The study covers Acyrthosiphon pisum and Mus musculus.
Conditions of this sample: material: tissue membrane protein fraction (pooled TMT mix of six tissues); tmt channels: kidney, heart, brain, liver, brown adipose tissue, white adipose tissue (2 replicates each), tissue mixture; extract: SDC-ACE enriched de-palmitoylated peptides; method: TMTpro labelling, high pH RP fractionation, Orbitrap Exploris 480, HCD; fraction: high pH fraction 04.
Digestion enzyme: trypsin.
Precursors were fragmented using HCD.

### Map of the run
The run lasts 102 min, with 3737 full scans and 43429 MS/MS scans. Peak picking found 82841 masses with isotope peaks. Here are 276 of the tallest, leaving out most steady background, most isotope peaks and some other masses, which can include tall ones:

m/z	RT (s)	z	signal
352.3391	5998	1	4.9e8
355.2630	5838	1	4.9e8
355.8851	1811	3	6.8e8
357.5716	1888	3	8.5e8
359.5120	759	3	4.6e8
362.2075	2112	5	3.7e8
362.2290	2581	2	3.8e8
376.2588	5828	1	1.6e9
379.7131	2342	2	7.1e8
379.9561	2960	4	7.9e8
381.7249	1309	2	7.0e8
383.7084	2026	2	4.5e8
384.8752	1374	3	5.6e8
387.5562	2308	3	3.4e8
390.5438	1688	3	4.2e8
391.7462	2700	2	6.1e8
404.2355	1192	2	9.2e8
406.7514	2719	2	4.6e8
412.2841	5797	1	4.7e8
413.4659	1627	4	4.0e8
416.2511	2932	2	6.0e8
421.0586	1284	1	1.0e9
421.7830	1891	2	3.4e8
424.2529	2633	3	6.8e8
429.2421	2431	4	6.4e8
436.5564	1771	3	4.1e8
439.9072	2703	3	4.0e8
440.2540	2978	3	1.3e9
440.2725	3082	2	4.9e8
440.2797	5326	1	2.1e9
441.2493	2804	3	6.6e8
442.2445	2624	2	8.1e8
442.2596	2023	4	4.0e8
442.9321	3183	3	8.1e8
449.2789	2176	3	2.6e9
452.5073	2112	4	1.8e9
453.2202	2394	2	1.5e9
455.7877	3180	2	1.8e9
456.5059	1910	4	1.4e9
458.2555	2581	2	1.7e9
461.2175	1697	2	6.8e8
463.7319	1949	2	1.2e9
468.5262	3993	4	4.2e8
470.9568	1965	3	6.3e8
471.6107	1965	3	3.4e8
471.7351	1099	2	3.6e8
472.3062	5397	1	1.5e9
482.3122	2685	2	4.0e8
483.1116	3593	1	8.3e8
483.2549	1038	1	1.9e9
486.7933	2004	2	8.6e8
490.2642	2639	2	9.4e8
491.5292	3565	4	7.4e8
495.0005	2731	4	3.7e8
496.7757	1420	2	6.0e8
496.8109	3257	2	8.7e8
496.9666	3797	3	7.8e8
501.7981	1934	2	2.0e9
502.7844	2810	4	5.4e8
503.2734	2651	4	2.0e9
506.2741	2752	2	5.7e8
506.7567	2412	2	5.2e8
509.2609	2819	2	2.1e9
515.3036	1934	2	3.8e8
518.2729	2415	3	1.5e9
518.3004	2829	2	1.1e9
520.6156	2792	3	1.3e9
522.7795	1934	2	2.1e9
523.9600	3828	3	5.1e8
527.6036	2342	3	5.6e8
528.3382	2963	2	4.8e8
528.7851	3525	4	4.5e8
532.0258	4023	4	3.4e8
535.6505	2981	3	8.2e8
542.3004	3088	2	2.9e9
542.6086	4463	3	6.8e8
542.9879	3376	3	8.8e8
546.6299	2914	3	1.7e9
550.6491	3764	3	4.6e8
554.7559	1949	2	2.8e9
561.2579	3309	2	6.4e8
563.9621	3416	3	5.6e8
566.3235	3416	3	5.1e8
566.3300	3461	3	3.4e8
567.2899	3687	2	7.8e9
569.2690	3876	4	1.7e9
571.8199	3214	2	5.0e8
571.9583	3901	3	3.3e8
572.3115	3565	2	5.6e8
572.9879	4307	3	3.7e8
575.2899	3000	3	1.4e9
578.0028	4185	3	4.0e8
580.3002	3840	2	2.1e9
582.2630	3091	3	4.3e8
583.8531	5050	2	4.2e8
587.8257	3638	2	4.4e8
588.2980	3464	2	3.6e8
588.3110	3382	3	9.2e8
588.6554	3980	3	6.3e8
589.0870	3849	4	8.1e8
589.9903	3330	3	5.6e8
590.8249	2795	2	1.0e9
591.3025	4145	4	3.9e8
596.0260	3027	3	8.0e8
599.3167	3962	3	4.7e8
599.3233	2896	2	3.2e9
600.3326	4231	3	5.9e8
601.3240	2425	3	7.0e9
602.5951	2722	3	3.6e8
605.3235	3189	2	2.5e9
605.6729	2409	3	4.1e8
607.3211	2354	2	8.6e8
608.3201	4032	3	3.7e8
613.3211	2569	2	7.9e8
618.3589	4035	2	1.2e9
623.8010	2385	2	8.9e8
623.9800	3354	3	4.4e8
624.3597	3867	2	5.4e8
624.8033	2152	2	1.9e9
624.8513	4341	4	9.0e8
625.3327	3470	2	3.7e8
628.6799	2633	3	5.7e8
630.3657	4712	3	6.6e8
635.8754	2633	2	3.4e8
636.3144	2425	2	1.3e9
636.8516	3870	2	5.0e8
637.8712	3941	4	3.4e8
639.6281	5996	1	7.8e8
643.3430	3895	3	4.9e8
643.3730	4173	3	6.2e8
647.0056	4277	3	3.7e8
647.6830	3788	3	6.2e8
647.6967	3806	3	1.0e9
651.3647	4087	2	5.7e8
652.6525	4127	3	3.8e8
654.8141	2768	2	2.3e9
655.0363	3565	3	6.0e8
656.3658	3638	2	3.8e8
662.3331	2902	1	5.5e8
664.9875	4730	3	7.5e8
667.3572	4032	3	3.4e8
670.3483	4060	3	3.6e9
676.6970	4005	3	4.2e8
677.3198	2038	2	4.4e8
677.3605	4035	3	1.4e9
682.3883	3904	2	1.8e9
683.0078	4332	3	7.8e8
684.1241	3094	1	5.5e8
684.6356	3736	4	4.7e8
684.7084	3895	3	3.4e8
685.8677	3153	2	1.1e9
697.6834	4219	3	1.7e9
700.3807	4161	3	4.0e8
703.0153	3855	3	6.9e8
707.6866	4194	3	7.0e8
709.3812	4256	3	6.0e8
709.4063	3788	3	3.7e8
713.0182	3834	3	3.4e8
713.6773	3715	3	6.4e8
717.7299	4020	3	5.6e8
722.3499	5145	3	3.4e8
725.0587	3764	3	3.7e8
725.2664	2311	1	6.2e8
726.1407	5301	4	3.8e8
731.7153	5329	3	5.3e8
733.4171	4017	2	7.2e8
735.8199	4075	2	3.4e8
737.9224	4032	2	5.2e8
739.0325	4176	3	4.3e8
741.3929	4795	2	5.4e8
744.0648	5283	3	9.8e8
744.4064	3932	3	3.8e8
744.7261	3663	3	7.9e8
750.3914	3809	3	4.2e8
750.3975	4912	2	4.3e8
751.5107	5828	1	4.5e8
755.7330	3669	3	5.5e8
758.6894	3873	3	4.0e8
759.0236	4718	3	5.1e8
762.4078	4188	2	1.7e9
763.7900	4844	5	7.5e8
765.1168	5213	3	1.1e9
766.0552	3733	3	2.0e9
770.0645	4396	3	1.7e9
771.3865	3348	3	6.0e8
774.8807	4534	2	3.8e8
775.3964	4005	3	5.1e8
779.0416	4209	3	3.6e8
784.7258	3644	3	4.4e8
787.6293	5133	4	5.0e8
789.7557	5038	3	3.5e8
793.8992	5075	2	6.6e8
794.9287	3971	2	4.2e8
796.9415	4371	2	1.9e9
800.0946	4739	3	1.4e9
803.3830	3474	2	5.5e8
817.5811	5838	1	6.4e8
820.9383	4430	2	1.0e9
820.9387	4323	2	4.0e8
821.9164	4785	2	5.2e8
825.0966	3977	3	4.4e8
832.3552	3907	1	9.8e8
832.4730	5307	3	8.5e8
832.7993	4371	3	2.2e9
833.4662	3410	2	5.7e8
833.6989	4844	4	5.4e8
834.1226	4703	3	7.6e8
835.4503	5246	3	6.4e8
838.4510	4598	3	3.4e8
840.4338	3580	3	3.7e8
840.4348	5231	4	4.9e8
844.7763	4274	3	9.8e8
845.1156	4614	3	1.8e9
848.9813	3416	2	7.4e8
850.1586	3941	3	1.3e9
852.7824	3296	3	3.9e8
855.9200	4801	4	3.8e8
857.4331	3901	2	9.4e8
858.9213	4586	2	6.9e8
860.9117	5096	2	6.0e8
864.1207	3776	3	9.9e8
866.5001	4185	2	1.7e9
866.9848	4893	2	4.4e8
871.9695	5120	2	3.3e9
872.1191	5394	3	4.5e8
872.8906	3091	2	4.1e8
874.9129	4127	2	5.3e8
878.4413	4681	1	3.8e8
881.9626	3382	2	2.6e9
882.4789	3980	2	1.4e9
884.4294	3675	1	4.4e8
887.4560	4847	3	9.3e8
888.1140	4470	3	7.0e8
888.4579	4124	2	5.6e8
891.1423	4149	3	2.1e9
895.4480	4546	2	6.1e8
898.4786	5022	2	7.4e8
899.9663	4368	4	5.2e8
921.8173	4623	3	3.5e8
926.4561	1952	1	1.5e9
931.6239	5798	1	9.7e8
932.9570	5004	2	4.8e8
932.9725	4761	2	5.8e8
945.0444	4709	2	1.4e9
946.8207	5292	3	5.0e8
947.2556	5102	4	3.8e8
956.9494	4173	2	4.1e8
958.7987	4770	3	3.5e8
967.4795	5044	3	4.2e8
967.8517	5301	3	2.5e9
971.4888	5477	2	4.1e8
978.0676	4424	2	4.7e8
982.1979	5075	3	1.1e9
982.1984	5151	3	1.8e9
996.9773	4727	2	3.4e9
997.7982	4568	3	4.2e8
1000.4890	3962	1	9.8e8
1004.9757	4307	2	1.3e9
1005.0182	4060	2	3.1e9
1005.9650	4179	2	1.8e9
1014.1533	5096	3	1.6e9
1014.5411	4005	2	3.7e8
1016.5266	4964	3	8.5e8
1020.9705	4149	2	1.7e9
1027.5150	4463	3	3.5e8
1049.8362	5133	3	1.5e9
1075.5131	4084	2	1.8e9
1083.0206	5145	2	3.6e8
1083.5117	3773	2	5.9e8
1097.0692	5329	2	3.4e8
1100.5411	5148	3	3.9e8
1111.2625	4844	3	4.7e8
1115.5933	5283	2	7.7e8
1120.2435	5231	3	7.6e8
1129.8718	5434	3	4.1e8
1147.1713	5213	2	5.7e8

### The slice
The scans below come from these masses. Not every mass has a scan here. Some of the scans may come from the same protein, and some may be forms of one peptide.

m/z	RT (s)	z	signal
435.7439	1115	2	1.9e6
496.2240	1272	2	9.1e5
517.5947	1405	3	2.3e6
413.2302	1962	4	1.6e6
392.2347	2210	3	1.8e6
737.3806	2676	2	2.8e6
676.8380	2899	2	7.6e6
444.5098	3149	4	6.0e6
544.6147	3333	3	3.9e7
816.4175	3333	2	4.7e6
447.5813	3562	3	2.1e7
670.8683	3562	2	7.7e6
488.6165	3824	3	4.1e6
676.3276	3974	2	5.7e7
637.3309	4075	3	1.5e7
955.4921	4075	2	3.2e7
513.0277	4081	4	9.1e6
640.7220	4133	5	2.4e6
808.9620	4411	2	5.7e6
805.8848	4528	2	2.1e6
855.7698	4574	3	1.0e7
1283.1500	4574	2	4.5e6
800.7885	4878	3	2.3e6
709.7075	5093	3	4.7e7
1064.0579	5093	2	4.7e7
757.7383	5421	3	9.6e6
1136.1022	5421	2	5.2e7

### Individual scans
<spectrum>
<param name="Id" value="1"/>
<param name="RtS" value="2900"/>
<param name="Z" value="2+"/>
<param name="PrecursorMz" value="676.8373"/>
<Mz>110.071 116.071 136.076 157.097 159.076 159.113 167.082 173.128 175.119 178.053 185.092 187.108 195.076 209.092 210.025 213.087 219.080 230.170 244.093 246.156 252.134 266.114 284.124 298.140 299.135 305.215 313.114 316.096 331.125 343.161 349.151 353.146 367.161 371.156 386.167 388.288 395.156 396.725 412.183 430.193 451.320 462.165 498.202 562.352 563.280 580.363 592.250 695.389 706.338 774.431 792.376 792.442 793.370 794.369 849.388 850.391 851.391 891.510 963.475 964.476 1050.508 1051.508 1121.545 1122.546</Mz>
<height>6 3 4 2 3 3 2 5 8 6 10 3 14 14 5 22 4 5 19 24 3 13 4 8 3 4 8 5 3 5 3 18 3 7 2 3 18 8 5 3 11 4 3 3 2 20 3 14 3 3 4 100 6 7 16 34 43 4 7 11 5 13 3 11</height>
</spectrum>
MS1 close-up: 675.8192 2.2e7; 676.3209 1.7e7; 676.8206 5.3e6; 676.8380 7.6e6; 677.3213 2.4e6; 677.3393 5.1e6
Proposed sequence: GADMSVPDEK[TMTpro], probability 0.95
Protein: Rabankyrin-5 (Ankfy1, Q810B6)
Fragment ions:
792.442	y4+
580.363	y2+
244.093	b3+
695.389	y3+
451.320	y1+
891.510	y5+
462.165	b5+
305.215	whole tag
774.431	y4-H2O+
562.352	y2-H2O+

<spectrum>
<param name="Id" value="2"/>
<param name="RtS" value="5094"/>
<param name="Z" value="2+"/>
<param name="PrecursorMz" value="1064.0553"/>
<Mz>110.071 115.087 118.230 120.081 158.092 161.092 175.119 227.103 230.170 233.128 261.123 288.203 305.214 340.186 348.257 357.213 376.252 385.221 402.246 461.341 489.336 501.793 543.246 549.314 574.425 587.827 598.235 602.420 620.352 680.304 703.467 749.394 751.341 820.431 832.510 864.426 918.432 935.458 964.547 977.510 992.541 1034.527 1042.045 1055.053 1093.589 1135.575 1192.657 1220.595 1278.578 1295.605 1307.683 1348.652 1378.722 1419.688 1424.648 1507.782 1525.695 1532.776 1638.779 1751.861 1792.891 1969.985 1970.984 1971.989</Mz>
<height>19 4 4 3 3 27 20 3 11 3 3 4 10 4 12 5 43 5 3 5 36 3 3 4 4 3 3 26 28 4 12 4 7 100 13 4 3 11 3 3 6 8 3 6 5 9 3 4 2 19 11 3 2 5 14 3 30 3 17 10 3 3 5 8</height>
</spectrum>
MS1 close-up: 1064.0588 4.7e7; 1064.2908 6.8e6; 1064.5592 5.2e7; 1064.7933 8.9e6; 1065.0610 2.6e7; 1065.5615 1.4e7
Proposed sequence: [TMTpro]-ALLTEC[Carbamidomethyl]TVDAEAFNLR, probability 0.99
Protein: Rabankyrin-5 (Ankfy1, Q810B6)
Fragment ions:
820.431	y7+
376.252	b1+
489.336	b2+
1525.695	y13+
620.352	y5+
602.420	b3+
175.119	y1+
1295.605	y11+
1638.779	y14+
1424.648	y12+
832.510	b5+
348.257	a1+
703.467	b4+
1307.683	b9+
935.458	y8+
1751.861	y15+
305.214	whole tag
1135.575	y10+
1034.527	y9+
992.541	b6+
1055.053	prec-H2O++
1093.589	b7+
461.341	a2+
385.221	y3-NH3+
574.425	a3+
749.394	y6+
288.203	y2+
549.314	y4+
1192.657	b8+
120.081	Imm-F
402.246	y3+
918.432	y8-NH3+
158.092	y1-NH3+
964.547	a6+
1278.578	y11-NH3+
1378.722	b10+

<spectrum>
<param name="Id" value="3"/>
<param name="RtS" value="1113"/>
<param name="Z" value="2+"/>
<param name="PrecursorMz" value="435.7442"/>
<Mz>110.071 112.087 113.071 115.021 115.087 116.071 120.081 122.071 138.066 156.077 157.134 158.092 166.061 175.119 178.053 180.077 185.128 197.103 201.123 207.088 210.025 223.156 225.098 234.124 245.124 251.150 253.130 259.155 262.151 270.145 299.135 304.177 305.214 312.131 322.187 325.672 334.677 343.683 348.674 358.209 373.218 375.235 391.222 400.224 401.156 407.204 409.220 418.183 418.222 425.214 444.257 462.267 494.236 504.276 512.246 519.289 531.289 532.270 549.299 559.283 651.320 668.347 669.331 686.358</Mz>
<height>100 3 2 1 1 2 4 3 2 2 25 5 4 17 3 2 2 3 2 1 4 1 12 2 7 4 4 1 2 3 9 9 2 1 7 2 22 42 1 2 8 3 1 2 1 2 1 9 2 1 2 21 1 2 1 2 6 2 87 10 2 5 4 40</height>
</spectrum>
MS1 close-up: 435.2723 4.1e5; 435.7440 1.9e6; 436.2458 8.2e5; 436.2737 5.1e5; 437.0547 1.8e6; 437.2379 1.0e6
Proposed sequence: AIHSSLSR, probability 0.99
Protein: Peroxisomal ATPase PEX1 (Pex1, Q5BL07)
Fragment ions:
110.071	Imm-H
549.299	y5+
343.683	y6++
686.358	y6+
157.134	a2+
334.677	y6-H2O++
462.267	y4+
175.119	y1+
225.098	HS internal
304.177	b3-H2O+
245.124	y2-NH3+
322.187	b3+
531.289	y5-H2O+
158.092	y1-NH3+
668.347	y6-H2O+
251.150	IH internal
669.331	y6-NH3+
197.103	HS-CO internal
375.235	y3+
112.087	Imm-R-NH3
262.151	y2+
358.209	y3-NH3+
185.128	b2+
532.270	y5-NH3+
201.123	SL internal
400.224	y7++
444.257	y4-H2O+
312.131	HSS internal
409.220	b4+
207.088	HS-H2O internal
223.156	IH-CO internal
391.222	y7-H2O++
425.214	IHSS internal

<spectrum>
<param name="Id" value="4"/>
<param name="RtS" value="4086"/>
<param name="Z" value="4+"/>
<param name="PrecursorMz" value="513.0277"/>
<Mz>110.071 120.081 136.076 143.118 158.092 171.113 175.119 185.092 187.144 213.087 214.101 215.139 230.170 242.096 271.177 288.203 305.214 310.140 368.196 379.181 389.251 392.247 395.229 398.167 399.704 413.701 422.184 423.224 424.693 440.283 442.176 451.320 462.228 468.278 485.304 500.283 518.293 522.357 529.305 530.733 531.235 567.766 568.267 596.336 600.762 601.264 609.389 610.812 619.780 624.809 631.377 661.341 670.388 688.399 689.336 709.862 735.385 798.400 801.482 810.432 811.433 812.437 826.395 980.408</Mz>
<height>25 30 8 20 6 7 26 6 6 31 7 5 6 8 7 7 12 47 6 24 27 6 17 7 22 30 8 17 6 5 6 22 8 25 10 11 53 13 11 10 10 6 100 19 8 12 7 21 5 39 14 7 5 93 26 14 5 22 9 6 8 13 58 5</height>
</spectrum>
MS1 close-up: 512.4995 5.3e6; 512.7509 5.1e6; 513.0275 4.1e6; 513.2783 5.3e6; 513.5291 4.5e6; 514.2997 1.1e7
Proposed sequence: [TMTpro]-SHC[Carbamidomethyl]HPPDLLGLETLR, probability 0.99
Protein: FLYWCH-type zinc finger-containing protein 1 (Flywch1, Q8CI03)
Fragment ions:
568.267	b7++
688.399	y6+
826.395	b4+
518.293	y4+
310.140	PPD internal
624.809	b8++
213.087	PD internal
413.701	b4++
389.251	y3+
689.336	b3+
175.119	y1+
110.071	Imm-H
379.181	b7+++
798.400	a4+
143.118	LG-CO internal
423.224	PPDL internal
709.862	b10++
631.377	y5+
305.214	whole tag
500.283	y4-H2O+
529.305	b2+
801.482	y7+
462.228	b5++
661.341	a3+
271.177	y2-NH3+
171.113	LG internal
288.203	y2+
187.144	TL-CO internal
158.092	y1-NH3+
185.092	PD-CO internal
392.247	b1+
670.388	y6-H2O+
215.139	TL internal

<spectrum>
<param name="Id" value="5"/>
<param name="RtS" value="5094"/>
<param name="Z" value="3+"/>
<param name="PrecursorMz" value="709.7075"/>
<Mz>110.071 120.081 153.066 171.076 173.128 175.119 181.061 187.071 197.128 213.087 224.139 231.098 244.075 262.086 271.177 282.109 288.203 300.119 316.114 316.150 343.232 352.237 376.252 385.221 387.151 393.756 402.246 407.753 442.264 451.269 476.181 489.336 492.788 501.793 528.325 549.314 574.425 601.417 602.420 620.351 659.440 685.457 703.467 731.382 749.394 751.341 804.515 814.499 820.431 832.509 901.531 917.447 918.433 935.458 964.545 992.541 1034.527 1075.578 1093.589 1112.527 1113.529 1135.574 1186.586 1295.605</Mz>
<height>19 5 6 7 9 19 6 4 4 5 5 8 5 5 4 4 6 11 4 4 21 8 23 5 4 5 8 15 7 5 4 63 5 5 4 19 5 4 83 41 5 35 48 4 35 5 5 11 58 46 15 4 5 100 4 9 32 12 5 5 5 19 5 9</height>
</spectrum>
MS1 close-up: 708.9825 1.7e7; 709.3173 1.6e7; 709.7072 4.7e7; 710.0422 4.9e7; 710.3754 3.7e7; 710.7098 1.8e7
Same neutral mass as scan 2, at another charge and at about the same time. The peaks in common include scan 2's y4+, y5+, y6+, y7+, y8+, y9+, y10+ and y11+.
Proposed sequence: [TMTpro]-ALLTEC[Carbamidomethyl]TVDAEAFNLR, probability 0.99
Protein: Rabankyrin-5 (Ankfy1, Q810B6)
Fragment ions:
935.458	y8+
602.420	b3+
489.336	b2+
820.431	y7+
703.467	b4+
832.509	b5+
620.351	y5+
685.457	b4-H2O+
749.394	y6+
1034.527	y9+
376.252	b1+
1135.574	y10+
175.119	y1+
549.314	y4+
1075.578	b7-H2O+
814.499	b5-H2O+
1295.605	y11+
992.541	b6+
402.246	y3+
231.098	TE internal
288.203	y2+
120.081	Imm-F
262.086	C[Carbamidomethyl]T internal
213.087	TE-H2O internal
1093.589	b7+
574.425	a3+
385.221	y3-NH3+
804.515	a5+
244.075	C[Carbamidomethyl]T-H2O internal
918.433	y8-NH3+
917.447	y8-H2O+
187.071	DA internal
387.151	DAEA internal
316.114	DAE internal
271.177	y2-NH3+
476.181	C[Carbamidomethyl]TVD internal
731.382	y6-H2O+
964.545	a6+
316.150	TVD internal

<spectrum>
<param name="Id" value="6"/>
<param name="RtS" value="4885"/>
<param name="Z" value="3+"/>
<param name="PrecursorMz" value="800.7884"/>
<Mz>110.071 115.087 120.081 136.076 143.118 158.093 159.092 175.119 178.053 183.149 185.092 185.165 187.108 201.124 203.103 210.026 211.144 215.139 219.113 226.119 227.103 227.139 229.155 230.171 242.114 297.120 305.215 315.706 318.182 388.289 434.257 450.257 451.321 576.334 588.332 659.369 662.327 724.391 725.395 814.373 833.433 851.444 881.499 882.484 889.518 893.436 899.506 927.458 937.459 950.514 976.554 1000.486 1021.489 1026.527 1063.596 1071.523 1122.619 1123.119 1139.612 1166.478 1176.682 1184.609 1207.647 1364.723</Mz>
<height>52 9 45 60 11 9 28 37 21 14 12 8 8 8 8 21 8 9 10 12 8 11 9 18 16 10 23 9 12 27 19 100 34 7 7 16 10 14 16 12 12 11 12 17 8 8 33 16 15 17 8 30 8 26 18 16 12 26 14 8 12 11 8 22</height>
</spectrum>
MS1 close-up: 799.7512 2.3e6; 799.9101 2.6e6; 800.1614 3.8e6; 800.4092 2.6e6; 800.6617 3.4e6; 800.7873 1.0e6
Proposed sequence: [TMTpro]-EAATSSVLLPLDPGDRVSLR, probability 0.90
Protein: Cerebellin-3 (Cbln3, Q9JHG0)
Fragment ions:
450.257	y8++
175.119	y1+
899.506	y8+
305.215	whole tag
434.257	b1+
1063.596	b8+
950.514	b7+
882.484	y8-NH3+
659.369	b4-H2O+
881.499	y8-H2O+
1176.682	b9+
833.433	b6-H2O+
851.444	b6+
315.706	y5++
158.093	y1-NH3+
1207.647	y11-NH3+
576.334	b3+

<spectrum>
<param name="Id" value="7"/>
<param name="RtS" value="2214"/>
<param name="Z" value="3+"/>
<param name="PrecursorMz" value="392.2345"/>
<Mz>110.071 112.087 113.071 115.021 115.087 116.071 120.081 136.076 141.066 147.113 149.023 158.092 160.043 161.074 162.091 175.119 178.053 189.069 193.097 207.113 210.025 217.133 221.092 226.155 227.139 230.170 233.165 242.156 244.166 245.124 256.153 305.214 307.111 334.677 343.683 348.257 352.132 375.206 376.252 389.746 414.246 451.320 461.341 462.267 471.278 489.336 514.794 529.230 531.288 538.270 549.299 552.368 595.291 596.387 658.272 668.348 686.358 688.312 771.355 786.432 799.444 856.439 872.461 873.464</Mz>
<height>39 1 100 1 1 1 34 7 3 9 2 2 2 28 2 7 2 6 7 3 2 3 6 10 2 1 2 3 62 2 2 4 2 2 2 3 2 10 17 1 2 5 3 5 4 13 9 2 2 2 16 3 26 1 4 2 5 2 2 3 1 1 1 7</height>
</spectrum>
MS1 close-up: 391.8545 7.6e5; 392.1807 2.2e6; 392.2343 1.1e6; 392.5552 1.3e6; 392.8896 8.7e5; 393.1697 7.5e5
Against scan 3, the neutral mass is about 304.21 Da heavier. The peaks in common include that scan's y1+, y4+, y5+, y6+ and y6++. Shifted by that mass: that scan's b2+ to 489.336.
Proposed sequence: [TMTpro]-AIHSSLSR, probability 0.99
Protein: Peroxisomal ATPase PEX1 (Pex1, Q5BL07)
Fragment ions:
110.071	Imm-H
376.252	b1+
549.299	y5+
489.336	b2+
175.119	y1+
686.358	y6+
462.267	y4+
305.214	whole tag
348.257	a1+
461.341	a2+
158.092	y1-NH3+
245.124	y2-NH3+
334.677	y6-H2O++
343.683	y6++
531.288	y5-H2O+
668.348	y6-H2O+
799.444	y7+
112.087	Imm-R-NH3

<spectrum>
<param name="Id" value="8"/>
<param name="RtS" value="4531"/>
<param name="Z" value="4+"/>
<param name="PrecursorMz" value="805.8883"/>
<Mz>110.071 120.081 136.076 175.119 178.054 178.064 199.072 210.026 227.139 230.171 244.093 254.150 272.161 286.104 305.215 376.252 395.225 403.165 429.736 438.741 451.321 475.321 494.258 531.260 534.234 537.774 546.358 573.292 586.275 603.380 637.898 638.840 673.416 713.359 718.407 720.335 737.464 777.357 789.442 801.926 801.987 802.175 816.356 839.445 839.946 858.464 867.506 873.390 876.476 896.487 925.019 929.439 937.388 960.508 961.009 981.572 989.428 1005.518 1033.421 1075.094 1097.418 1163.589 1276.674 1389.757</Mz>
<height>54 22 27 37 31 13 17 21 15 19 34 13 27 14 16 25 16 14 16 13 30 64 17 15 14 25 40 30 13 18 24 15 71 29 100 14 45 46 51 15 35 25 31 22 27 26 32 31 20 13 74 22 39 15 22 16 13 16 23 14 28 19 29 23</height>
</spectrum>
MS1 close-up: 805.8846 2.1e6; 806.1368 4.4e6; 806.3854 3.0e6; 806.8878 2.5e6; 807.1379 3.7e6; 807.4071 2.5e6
Proposed sequence: [TMTpro]-IGAGDLEDC[Carbamidomethyl]DDIEDSLLQGVDSLFYR at M+1, probability 0.55; [TMTpro]-IGAGDLEDC[Carbamidomethyl]DDIEDSLLQ[Deamidated]GVDSLFYR, probability 0.05
Either deamidation, or the instrument picked a heavier isotope.
Protein: FLYWCH-type zinc finger-containing protein 1 (Flywch1, Q8CI03), if the peptide is right
Fragment ions (best match):
718.407	b5+
475.321	b2+
546.358	b3+
175.119	y1+
136.076	Imm-Y
120.081	Imm-F
603.380	b4+
305.215	whole tag

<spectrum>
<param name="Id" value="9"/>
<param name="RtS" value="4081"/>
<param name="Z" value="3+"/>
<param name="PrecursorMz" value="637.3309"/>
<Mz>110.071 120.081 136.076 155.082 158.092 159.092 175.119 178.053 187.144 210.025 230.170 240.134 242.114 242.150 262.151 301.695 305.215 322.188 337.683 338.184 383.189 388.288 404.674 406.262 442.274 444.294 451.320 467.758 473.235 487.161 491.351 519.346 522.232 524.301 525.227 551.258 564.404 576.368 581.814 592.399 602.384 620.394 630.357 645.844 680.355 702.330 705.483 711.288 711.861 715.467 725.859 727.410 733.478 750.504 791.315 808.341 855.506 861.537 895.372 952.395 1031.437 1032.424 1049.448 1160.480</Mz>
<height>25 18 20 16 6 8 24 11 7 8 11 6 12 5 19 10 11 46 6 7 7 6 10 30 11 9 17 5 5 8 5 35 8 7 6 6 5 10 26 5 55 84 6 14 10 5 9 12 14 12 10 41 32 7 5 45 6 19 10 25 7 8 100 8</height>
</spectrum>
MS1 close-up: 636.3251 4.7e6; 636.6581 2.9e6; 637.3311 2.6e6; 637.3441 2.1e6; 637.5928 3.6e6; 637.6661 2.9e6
Proposed sequence: [TMTpro]-TITLQPGSPC[Carbamidomethyl]NDFR, probability 0.99
Protein: Disintegrin and metalloproteinase domain-containing protein 10 (Adam10, O35598)
Fragment ions:
1049.448	y9+
620.394	b3+
602.384	b3-H2O+
322.188	y2+
808.341	y6+
519.346	b2+
733.478	b4+
406.262	b1+
952.395	y8+
175.119	y1+
861.537	b5+
120.081	Imm-F
155.082	PG internal
242.114	PGS internal
715.467	b4-H2O+
711.288	y5+
305.215	whole tag
895.372	y7+
404.674	y6++
705.483	a4+
1032.424	y9-NH3+
1160.480	y10-NH3+
487.161	PC[Carbamidomethyl]ND internal
1031.437	y9-H2O+
551.258	y4+
158.092	y1-NH3+
525.227	y9++
242.150	LQ internal
791.315	y6-NH3+
491.351	a2+
592.399	a3+

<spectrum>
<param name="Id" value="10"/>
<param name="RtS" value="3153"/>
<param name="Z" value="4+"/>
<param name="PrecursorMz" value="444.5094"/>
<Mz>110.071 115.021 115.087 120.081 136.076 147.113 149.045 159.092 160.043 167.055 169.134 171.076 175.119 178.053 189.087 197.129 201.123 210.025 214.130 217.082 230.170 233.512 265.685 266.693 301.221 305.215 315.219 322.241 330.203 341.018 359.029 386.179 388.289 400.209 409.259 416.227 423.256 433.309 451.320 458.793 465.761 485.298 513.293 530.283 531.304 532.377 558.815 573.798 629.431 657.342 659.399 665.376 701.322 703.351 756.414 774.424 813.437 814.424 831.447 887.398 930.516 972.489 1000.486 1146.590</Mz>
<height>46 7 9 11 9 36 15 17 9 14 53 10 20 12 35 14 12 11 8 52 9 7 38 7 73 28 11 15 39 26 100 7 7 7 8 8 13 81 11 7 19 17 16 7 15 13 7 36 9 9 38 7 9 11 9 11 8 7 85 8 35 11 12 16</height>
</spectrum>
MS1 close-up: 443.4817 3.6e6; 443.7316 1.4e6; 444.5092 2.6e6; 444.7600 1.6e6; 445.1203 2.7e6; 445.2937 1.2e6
Proposed sequence: [TMTpro]-LVQAEREAQASLR, probability 0.25
Protein: Rootletin (Crocc, Q8CJ40), if the peptide is right
Fragment ions:
930.516	y8+
305.215	whole tag
175.119	y1+
465.761	y8++
774.424	y7+
756.414	y7-H2O+
530.283	y9++
665.376	b9++

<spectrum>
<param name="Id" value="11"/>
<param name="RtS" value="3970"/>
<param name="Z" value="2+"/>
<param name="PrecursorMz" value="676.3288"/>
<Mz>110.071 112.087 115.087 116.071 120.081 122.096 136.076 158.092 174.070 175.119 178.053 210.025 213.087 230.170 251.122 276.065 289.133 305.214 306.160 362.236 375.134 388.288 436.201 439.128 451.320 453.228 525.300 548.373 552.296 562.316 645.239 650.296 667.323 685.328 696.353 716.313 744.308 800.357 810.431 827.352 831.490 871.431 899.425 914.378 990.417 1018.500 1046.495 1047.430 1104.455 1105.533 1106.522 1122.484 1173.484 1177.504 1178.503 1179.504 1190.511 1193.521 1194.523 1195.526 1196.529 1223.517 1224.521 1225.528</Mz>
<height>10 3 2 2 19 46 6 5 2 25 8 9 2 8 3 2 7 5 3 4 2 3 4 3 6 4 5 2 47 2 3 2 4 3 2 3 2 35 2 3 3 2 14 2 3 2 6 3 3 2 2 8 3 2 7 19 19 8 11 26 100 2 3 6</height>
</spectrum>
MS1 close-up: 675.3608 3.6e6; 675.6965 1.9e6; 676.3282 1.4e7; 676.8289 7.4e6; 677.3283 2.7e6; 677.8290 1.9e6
Proposed sequence: [TMTpro]-GYC[Carbamidomethyl]DVFMR, probability 0.99
Protein: Disintegrin and metalloproteinase domain-containing protein 10 (Adam10, O35598)
Fragment ions:
552.296	y4+
800.357	b4+
175.119	y1+
120.081	Imm-F
899.425	b5+
289.133	y2-NH3+
136.076	Imm-Y
1046.495	b6+
305.214	whole tag
158.092	y1-NH3+
525.300	b2+
453.228	y3+
436.201	y3-NH3+
362.236	b1+
667.323	y5+
306.160	y2+
112.087	Imm-R-NH3
685.328	b3+
439.128	YC[Carbamidomethyl]D internal
827.352	y6+
990.417	y7+
650.296	y5-NH3+
375.134	C[Carbamidomethyl]DV internal
1018.500	a6+
871.431	a5+

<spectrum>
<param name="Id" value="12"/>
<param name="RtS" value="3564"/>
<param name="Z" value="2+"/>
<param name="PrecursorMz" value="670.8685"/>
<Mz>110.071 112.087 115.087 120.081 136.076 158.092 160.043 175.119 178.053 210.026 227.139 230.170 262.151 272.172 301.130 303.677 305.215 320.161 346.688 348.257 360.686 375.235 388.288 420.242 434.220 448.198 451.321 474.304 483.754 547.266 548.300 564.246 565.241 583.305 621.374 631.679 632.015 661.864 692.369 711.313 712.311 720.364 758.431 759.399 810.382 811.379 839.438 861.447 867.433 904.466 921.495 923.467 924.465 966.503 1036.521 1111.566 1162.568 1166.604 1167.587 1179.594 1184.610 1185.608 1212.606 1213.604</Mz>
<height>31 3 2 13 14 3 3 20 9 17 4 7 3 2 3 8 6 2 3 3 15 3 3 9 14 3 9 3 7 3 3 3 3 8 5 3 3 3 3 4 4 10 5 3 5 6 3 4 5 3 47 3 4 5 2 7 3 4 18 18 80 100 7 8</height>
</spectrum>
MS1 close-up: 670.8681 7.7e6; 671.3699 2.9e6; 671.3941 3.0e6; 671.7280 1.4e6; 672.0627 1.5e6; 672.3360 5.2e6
Proposed sequence: [TMTpro]-DYHFVISR, probability 0.99
Protein: Disks large homolog 2 (Dlg2, Q91XM9)
Fragment ions:
921.495	y7+
110.071	Imm-H
175.119	y1+
434.220	b4++
136.076	Imm-Y
120.081	Imm-F
720.364	b3+
420.242	b1+
583.305	b2+
483.754	b5++
305.215	whole tag
867.433	b4+
758.431	y6+
621.374	y5+
966.503	b5+
448.198	YHF internal
692.369	a3+
158.092	y1-NH3+
262.151	y2+
839.438	a4+
112.087	Imm-R-NH3
661.864	prec-H2O++
474.304	y4+
375.235	y3+
547.266	YHFV internal
904.466	y7-NH3+

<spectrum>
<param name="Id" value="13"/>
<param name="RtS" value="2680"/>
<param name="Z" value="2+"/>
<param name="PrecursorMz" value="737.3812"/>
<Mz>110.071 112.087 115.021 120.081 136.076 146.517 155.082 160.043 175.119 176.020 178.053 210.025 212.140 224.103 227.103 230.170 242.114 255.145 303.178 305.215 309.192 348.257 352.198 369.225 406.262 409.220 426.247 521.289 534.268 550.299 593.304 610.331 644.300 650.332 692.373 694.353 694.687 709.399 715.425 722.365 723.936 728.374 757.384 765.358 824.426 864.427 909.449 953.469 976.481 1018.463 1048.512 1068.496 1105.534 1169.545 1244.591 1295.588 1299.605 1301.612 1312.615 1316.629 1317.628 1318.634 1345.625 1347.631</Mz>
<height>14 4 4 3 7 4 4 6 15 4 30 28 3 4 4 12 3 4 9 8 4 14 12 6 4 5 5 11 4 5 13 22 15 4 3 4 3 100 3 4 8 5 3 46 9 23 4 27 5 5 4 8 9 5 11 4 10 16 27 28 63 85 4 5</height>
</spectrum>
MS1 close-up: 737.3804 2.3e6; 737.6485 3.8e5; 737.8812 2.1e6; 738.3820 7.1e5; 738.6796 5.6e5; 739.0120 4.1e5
Proposed sequence: [TMTpro]-TDEDVPSGPPR, probability 0.99
Protein: Receptor-type tyrosine-protein phosphatase delta (Ptprd, Q64487) (or a close relative)
Fragment ions:
709.399	y7+
765.358	b4+
953.469	y9+
864.427	b5+
610.331	y6+
175.119	y1+
593.304	y6-NH3+
352.198	y3-NH3+
521.289	b2+
824.426	y8+
1105.534	b8+
305.215	whole tag
1068.496	y10+
369.225	y3+
409.220	y4-NH3+
426.247	y4+
728.374	prec-H2O++
112.087	Imm-R-NH3
155.082	GP internal
406.262	b1+
650.332	b3+
255.145	y2-NH3+
224.103	PSG-H2O internal
1048.512	b7+
242.114	PSG internal
692.373	y7-NH3+

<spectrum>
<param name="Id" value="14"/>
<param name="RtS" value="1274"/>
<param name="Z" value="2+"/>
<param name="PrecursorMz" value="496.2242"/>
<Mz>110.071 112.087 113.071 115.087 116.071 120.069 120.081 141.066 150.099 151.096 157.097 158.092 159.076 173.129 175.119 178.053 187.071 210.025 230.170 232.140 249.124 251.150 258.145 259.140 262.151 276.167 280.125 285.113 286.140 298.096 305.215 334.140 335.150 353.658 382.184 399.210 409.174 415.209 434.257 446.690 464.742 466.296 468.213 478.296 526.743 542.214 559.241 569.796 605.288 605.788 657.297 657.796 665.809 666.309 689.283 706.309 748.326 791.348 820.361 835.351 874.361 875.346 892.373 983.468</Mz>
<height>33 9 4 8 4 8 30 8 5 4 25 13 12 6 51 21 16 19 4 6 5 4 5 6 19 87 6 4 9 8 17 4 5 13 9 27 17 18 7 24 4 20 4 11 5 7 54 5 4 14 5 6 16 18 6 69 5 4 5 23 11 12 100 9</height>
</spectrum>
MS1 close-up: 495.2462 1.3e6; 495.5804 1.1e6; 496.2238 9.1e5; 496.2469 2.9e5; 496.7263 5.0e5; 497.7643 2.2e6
Proposed sequence: VGEFC[Carbamidomethyl]HSR, probability 0.99
Protein: Ubiquitin-like modifier-activating enzyme 1 (Uba1, Q02053)
Fragment ions:
892.373	y7+
706.309	y5+
559.241	y4+
175.119	y1+
110.071	Imm-H
120.081	Imm-F
399.210	y3+
157.097	b2+
446.690	y7++
835.351	y6+
262.151	y2+
187.071	GE internal
353.658	y5++
158.092	y1-NH3+
875.346	y7-NH3+
159.076	GE-CO internal
874.361	y7-H2O+
112.087	Imm-R-NH3
286.140	b3+
382.184	y3-NH3+
298.096	C[Carbamidomethyl]H internal
542.214	y4-NH3+
280.125	y4++
689.283	y5-NH3+
258.145	a3+
334.140	GEF internal

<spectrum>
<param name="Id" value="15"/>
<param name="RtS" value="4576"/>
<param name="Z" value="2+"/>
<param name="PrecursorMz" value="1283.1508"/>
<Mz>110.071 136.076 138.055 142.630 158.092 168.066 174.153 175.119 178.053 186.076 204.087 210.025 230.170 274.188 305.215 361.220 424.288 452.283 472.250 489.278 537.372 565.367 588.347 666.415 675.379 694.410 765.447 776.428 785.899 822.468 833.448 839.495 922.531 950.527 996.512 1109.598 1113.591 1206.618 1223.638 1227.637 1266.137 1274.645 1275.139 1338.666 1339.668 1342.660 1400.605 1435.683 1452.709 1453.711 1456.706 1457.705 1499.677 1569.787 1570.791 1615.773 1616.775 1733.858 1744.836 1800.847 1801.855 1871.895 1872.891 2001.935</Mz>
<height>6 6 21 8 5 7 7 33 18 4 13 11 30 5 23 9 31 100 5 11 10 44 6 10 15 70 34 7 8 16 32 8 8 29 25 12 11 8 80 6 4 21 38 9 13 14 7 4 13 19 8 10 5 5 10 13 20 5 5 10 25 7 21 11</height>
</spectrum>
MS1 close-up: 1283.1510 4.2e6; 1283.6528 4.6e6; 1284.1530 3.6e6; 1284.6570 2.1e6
Proposed sequence: [TMTpro]-FIEAGQYNDNLYGTSVQSVR, probability 0.99
Protein: Disks large homolog 2 (Dlg2, Q91XM9)
Fragment ions:
452.283	b1+
1223.638	y11+
694.410	b3+
565.367	b2+
1275.139	prec-NH3++ iso1
765.447	b4+
175.119	y1+
833.448	y8+
424.288	a1+
950.527	b6+
996.512	y9+
305.215	whole tag
1274.645	prec-NH3++
1616.775	y14+ iso1
1453.711	y13+ iso1
822.468	b5+
675.379	y6+
1342.660	b9+
1339.668	y12+ iso1
1452.709	y13+
1615.773	y14+
1109.598	y10+
489.278	y4+
1113.591	b7+
1457.705	b10+ iso1
1800.847	y16+
537.372	a2+
1570.791	b11+ iso1
666.415	a3+
1338.666	y12+
361.220	y3+
1456.706	b10+
922.531	a6+
1206.618	y11-NH3+
776.428	y7+
1871.895	y17+
588.347	y5+
136.076	Imm-Y
1227.637	b8+
1569.787	b11+
158.092	y1-NH3+
472.250	y4-NH3+
274.188	y2+
1435.683	y13-NH3+

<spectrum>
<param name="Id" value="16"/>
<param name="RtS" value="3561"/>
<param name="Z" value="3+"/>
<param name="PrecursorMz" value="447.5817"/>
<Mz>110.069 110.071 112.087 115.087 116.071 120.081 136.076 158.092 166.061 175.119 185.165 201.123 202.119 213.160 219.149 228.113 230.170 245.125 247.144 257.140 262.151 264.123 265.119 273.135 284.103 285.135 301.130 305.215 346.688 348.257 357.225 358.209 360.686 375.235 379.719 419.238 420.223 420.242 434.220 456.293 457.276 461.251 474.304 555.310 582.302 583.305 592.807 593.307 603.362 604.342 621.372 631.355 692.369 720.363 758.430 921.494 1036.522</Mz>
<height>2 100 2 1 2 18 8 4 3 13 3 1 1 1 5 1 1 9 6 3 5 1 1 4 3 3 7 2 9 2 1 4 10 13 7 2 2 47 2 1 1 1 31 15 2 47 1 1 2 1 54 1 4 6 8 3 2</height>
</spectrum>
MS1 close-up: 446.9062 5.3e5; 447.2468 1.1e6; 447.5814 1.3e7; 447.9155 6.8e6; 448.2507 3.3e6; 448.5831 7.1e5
The same neutral mass as scan 12, at another charge and at about the same time. Recurring here: that scan's b4++, y1+, y2+, y3+, y4+, y5+, y6+ and y7+.
Proposed sequence: [TMTpro]-DYHFVISR, probability 0.99
Protein: Disks large homolog 2 (Dlg2, Q91XM9)
Fragment ions:
110.071	Imm-H
621.372	y5+
420.242	b1+
583.305	b2+
474.304	y4+
120.081	Imm-F
555.310	a2+
375.235	y3+
175.119	y1+
360.686	b3++
245.125	y2-NH3+
136.076	Imm-Y
758.430	y6+
301.130	YH internal
379.719	y6++
247.144	FV internal
720.363	b3+
219.149	FV-CO internal
262.151	y2+
358.209	y3-NH3+
273.135	YH-CO internal
158.092	y1-NH3+
692.369	a3+
921.494	y7+
257.140	HF-CO internal
285.135	HF internal
185.165	VI-CO internal
603.362	y5-H2O+
112.087	Imm-R-NH3
434.220	b4++
305.215	whole tag
456.293	y4-H2O+
461.251	y7++
201.123	IS internal
604.342	y5-NH3+
213.160	VI internal
357.225	y3-H2O+
457.276	y4-NH3+

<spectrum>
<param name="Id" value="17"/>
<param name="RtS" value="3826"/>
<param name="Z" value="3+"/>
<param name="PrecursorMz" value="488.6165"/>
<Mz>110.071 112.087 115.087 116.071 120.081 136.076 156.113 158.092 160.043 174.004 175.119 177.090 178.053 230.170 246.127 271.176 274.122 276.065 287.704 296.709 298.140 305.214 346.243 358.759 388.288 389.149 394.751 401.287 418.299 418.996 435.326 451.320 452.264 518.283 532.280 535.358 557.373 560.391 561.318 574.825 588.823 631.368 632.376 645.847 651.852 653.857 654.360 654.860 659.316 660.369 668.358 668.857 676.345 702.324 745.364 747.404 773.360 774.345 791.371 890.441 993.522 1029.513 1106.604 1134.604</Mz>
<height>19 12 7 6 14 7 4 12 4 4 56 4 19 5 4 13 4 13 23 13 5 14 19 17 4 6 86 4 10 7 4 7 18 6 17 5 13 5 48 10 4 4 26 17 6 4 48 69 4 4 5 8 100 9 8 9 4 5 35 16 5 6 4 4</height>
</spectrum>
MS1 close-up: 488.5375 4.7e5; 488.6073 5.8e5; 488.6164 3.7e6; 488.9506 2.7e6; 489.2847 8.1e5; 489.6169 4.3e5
Proposed sequence: [TMTpro]-LRVN[Deamidated]DC[Carbamidomethyl]ILR, probability 0.99
Protein: Disks large homolog 2 (Dlg2, Q91XM9) (or a close relative)
Fragment ions:
676.345	y5+
394.751	b4++
175.119	y1+
561.318	y4+
791.371	y6+
287.704	b2++
452.264	b5++
532.280	b6++
890.441	y7+
305.214	whole tag
557.373	b2-NH3+
271.176	y2-NH3+
276.065	DC[Carbamidomethyl] internal
112.087	Imm-R-NH3
158.092	y1-NH3+
418.299	b1+
1029.513	y8-NH3+
389.149	DC[Carbamidomethyl]I internal
774.345	y6-NH3+
588.823	b7++
659.316	y5-NH3+
401.287	y3+
246.127	C[Carbamidomethyl]I-CO internal
773.360	y6-H2O+
274.122	C[Carbamidomethyl]I internal

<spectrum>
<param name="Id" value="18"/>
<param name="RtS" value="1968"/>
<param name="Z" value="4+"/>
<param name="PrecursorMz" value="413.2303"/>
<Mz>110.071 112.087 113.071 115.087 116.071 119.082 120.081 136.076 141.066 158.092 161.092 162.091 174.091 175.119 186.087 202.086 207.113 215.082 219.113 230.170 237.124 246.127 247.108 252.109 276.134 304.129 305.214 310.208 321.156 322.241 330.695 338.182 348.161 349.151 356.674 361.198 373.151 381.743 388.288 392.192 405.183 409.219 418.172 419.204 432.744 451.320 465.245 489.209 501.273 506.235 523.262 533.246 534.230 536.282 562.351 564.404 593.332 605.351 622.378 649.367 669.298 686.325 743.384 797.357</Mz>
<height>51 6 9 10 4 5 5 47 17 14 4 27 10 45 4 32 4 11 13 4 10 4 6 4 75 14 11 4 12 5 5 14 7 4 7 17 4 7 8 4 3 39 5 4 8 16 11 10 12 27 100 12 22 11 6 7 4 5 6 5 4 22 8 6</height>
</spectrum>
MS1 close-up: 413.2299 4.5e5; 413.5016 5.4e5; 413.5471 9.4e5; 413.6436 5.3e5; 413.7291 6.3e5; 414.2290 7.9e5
Proposed sequence: [TMTpro]-C[Carbamidomethyl]ALHNQPPRPR, probability 0.98
Protein: Ubiquitin-like modifier-activating enzyme 1 (Uba1, Q02053)
Fragment ions:
110.071	Imm-H
175.119	y1+
158.092	y1-NH3+
501.273	y8++
305.214	whole tag
465.245	b1+
536.282	b2+
432.744	y7++
112.087	Imm-R-NH3
622.378	y5+
649.367	b3+
605.351	y5-NH3+
593.332	y10++

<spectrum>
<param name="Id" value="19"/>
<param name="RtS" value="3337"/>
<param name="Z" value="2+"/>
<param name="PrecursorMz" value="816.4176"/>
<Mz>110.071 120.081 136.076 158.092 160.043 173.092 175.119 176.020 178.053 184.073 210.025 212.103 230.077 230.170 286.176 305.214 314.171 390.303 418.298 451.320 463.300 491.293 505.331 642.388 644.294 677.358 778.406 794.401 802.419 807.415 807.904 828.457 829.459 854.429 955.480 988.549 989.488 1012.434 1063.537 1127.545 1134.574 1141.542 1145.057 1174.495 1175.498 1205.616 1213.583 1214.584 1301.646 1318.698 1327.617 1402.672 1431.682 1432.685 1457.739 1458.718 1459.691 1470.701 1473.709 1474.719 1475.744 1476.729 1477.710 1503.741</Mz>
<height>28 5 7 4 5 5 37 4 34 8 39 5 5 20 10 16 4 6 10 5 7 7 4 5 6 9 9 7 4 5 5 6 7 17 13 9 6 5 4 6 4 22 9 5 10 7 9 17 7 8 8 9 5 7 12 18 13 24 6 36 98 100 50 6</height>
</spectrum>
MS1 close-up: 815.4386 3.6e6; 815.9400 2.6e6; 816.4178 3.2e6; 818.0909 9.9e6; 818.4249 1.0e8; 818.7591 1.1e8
Proposed sequence: [TMTpro]-WGETPLHTAC[Carbamidomethyl]R, probability 0.99
Protein: Rabankyrin-5 (Ankfy1, Q810B6)
Fragment ions:
175.119	y1+
110.071	Imm-H
1141.542	y10+
854.429	y7+
305.214	whole tag
955.480	y8+
677.358	b3+
778.406	b4+
988.549	b6+
491.293	b1+
463.300	a1+
644.294	y5+
807.415	prec-H2O++
807.904	prec-NH3++
158.092	y1-NH3+

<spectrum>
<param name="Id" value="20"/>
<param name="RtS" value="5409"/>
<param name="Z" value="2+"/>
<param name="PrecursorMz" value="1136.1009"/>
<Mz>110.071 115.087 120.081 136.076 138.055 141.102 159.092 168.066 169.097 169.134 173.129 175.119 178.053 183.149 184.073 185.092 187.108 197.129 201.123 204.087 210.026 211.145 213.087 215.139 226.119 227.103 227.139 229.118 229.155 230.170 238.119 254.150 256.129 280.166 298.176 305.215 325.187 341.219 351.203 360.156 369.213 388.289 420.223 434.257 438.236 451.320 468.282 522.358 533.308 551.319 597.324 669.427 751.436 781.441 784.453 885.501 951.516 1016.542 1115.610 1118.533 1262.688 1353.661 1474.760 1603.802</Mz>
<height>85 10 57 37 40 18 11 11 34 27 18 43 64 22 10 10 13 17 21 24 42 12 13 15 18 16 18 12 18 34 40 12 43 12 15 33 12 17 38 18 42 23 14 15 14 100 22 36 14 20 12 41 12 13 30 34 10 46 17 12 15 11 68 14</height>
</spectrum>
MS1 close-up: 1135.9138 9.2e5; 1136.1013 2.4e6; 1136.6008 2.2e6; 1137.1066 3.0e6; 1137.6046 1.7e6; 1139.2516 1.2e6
Proposed sequence: SLPASLVEPDFVMTDFAK[TMTpro], probability 0.99
Protein: Ubiquitin-like modifier-activating enzyme 1 (Uba1, Q02053)
Fragment ions:
451.320	y1+
1474.760	y10+
120.081	Imm-F
1016.542	y6+
256.129	PAS internal
369.213	b4+
669.427	y3+
238.119	PAS-H2O internal
351.203	b4-H2O+
522.358	y2+
885.501	y5+
305.215	whole tag
784.453	y4+
468.282	PASLV internal
201.123	b2+
551.319	b6-H2O+
173.129	a2+
360.156	PDF internal
1115.610	y7+
341.219	a4+
298.176	b3+
1262.688	y8+
1603.802	y11+
438.236	b5-H2O+
280.166	b3-H2O+
597.324	PASLVE internal

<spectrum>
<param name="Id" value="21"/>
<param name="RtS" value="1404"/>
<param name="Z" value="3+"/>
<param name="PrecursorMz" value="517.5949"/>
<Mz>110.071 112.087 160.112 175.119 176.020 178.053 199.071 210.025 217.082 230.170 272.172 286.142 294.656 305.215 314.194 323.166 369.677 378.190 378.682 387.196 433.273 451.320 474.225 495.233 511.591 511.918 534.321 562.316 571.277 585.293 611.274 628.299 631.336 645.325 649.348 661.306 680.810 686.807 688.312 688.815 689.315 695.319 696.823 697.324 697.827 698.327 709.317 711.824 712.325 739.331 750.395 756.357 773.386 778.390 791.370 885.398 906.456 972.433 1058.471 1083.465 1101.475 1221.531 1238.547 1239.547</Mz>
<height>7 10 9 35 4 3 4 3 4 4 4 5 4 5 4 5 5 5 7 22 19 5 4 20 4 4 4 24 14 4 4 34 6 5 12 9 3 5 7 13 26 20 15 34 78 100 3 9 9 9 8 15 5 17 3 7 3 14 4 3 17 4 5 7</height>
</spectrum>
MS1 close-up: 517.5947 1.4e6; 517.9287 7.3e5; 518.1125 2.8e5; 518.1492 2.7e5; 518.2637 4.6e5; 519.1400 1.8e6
Proposed sequence: [TMTpro]-QESEQGPC[Carbamidomethyl]RR, probability 0.99
Protein: Insulin-like growth factor-binding protein 5 (Igfbp5, Q07079)
Fragment ions:
175.119	y1+
628.299	y5-NH3+
562.316	b2+
387.196	y6++
495.233	y8++
433.273	b1+
1101.475	y9-NH3+
778.390	b4+
756.357	y6-NH3+
571.277	y4-NH3+
972.433	y8-NH3+
649.348	b3+
112.087	Imm-R-NH3
750.395	a4+
378.682	y6-NH3++
885.398	y7-NH3+
631.336	b3-H2O+
645.325	y5+
305.215	whole tag
323.166	y5++
773.386	y6+
286.142	y4-NH3++
199.071	ES-H2O internal
294.656	y4++
474.225	y3-NH3+
511.918	prec-NH3+++
511.591	prec-H2O+++
217.082	ES internal
534.321	a2+
314.194	y2-NH3+
906.456	b5+

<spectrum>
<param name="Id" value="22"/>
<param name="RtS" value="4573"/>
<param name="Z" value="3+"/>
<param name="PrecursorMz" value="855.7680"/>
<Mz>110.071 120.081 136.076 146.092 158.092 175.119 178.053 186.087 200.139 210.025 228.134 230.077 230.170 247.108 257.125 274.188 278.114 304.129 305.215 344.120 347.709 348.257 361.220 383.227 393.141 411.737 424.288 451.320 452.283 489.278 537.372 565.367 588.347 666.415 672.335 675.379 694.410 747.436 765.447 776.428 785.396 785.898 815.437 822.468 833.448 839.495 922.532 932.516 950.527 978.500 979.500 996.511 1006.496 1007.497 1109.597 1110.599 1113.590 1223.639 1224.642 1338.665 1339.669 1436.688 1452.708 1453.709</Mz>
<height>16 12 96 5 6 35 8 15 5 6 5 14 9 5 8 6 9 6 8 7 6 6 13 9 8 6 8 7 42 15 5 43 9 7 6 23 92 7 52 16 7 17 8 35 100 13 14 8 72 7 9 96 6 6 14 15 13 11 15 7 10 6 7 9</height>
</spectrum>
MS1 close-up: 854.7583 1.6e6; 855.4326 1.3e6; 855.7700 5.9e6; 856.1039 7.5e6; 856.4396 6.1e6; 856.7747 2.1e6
Same neutral mass as scan 15, at another charge and at about the same time. The peaks in common include scan 15's y6+, y7+, y8+, y9+, y10+, y11+, y12+ and y13+.
Proposed sequence: [TMTpro]-FIEAGQYNDNLYGTSVQSVR, probability 0.99
Protein: Disks large homolog 2 (Dlg2, Q91XM9)
Fragment ions:
833.448	y8+
996.511	y9+
136.076	Imm-Y
694.410	b3+
950.527	b6+
765.447	b4+
565.367	b2+
452.283	b1+
175.119	y1+
822.468	b5+
675.379	y6+
776.428	y7+
1110.599	y10+ iso1
186.087	GQ internal
1224.642	y11+ iso1
489.278	y4+
1109.597	y10+
230.077	ND internal
922.532	a6+
1113.590	b7+
361.220	y3+
120.081	Imm-F
1223.639	y11+
1339.669	y12+ iso1
1453.709	y13+ iso1
588.347	y5+
278.114	YN internal
815.437	y8-H2O+
424.288	a1+
305.215	whole tag
393.141	YND internal
932.516	b6-H2O+
257.125	AGQ internal
747.436	b4-H2O+
978.500	y9-H2O+
344.120	NDN internal
1338.665	y12+
666.415	a3+
1452.708	y13+
158.092	y1-NH3+
274.188	y2+
228.134	NL internal
200.139	NL-CO internal
537.372	a2+

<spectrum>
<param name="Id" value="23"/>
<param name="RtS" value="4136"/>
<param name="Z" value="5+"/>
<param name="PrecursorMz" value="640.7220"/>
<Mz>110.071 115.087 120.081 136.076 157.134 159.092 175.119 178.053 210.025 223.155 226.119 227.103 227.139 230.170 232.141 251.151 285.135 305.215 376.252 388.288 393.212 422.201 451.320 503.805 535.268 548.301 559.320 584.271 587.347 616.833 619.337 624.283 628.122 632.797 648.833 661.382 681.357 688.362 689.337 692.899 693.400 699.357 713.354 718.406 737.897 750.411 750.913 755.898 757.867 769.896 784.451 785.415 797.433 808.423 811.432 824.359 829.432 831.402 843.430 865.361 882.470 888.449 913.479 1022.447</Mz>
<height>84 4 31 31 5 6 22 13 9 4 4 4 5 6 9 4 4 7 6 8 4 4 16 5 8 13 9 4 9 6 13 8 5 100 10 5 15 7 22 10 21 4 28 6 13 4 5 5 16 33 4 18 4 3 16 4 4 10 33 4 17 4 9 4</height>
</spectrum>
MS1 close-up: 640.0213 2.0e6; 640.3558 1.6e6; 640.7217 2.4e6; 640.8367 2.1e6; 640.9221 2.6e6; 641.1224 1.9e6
Proposed sequence: [TMTpro]-ALREPYM[Oxidation]DEIFHLPQAQRYC[Carbamidomethyl]EGR, probability 0.90
Protein: Dol-P-Glc:Glc(2)Man(9)GlcNAc(2)-PP-Dol alpha-1,2-glucosyltransferase (Alg10b, Q3UGP8)
Fragment ions:
632.797	y10++
110.071	Imm-H
843.430	b11++
769.896	b10++
136.076	Imm-Y
120.081	Imm-F
713.354	b9++
689.337	y11++
175.119	y1+
757.867	y12++
831.402	y13++
648.833	b8++
232.141	y2+
624.283	y10-NH3++
305.215	whole tag
376.252	b1+
584.271	y9++
227.103	EP internal
223.155	HL-CO internal
422.201	y10+++
1022.447	y8-NH3+
226.119	PQ internal
251.151	HL internal
285.135	FH internal

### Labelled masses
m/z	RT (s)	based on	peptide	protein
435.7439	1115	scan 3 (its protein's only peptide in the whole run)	AIHSSLSR	Pex1 (rests on one peptide)
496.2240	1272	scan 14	VGEFC[Carbamidomethyl]HSR	Uba1
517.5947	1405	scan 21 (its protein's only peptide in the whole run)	[TMTpro]-QESEQGPC[Carbamidomethyl]RR	Igfbp5 (rests on one peptide)
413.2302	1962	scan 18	[TMTpro]-C[Carbamidomethyl]ALHNQPPRPR	Uba1
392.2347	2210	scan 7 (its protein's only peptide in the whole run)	[TMTpro]-AIHSSLSR	Pex1 (rests on one peptide)
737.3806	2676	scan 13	[TMTpro]-TDEDVPSGPPR	Ptprd (or a close relative)
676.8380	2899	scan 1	GADMSVPDEK[TMTpro]	Ankfy1
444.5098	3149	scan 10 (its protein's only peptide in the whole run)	[TMTpro]-LVQAEREAQASLR (only a guess)	Crocc, if the peptide is right (rests on one peptide)
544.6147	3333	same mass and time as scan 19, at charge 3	[TMTpro]-WGETPLHTAC[Carbamidomethyl]R	Ankfy1
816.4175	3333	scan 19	[TMTpro]-WGETPLHTAC[Carbamidomethyl]R	Ankfy1
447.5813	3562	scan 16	[TMTpro]-DYHFVISR	Dlg2
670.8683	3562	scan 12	[TMTpro]-DYHFVISR	Dlg2
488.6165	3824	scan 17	[TMTpro]-LRVN[Deamidated]DC[Carbamidomethyl]ILR	Dlg2 (or a close relative)
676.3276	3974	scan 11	[TMTpro]-GYC[Carbamidomethyl]DVFMR	Adam10
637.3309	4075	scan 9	[TMTpro]-TITLQPGSPC[Carbamidomethyl]NDFR	Adam10
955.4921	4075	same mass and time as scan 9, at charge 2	[TMTpro]-TITLQPGSPC[Carbamidomethyl]NDFR	Adam10
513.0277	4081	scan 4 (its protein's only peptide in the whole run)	[TMTpro]-SHC[Carbamidomethyl]HPPDLLGLETLR	Flywch1 (rests on one peptide)
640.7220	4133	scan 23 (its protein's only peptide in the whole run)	[TMTpro]-ALREPYM[Oxidation]DEIFHLPQAQRYC[Carbamidomethyl]EGR	Alg10b (rests on one peptide)
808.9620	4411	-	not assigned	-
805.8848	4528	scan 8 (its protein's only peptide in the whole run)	[TMTpro]-IGAGDLEDC[Carbamidomethyl]DDIEDSLLQGVDSLFYR at M+1 (uncertain)	Flywch1, if the peptide is right (rests on one peptide)
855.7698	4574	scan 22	[TMTpro]-FIEAGQYNDNLYGTSVQSVR	Dlg2
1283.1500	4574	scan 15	[TMTpro]-FIEAGQYNDNLYGTSVQSVR	Dlg2
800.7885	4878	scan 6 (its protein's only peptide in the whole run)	[TMTpro]-EAATSSVLLPLDPGDRVSLR	Cbln3 (rests on one peptide)
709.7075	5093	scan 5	[TMTpro]-ALLTEC[Carbamidomethyl]TVDAEAFNLR	Ankfy1
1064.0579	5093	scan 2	[TMTpro]-ALLTEC[Carbamidomethyl]TVDAEAFNLR	Ankfy1
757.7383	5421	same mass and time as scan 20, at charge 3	SLPASLVEPDFVMTDFAK[TMTpro]	Uba1
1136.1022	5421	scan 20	SLPASLVEPDFVMTDFAK[TMTpro]	Uba1

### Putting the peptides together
- Scans 1, 2, 5 and 19: 3 peptides of Rabankyrin-5 (Ankfy1, Q810B6). These scans cover residues 490-500, 678-687 and 990-1005 of its 1169 residues.
- Scans 9 and 11: 2 peptides of Disintegrin and metalloproteinase domain-containing protein 10 (Adam10, O35598). These scans cover residues 624-645 of its 749 residues.
- Scans 12, 15, 16, 17 and 22: 3 peptides of Disks large homolog 2 (Dlg2, Q91XM9). These scans cover residues 144-152, 707-714 and 726-745 of its 852 residues. 1 of the peptides could also come from a close relative.
- Scans 14, 18 and 20: 3 peptides of Ubiquitin-like modifier-activating enzyme 1 (Uba1, Q02053). These scans cover residues 175-182, 305-322 and 340-350 of its 1058 residues.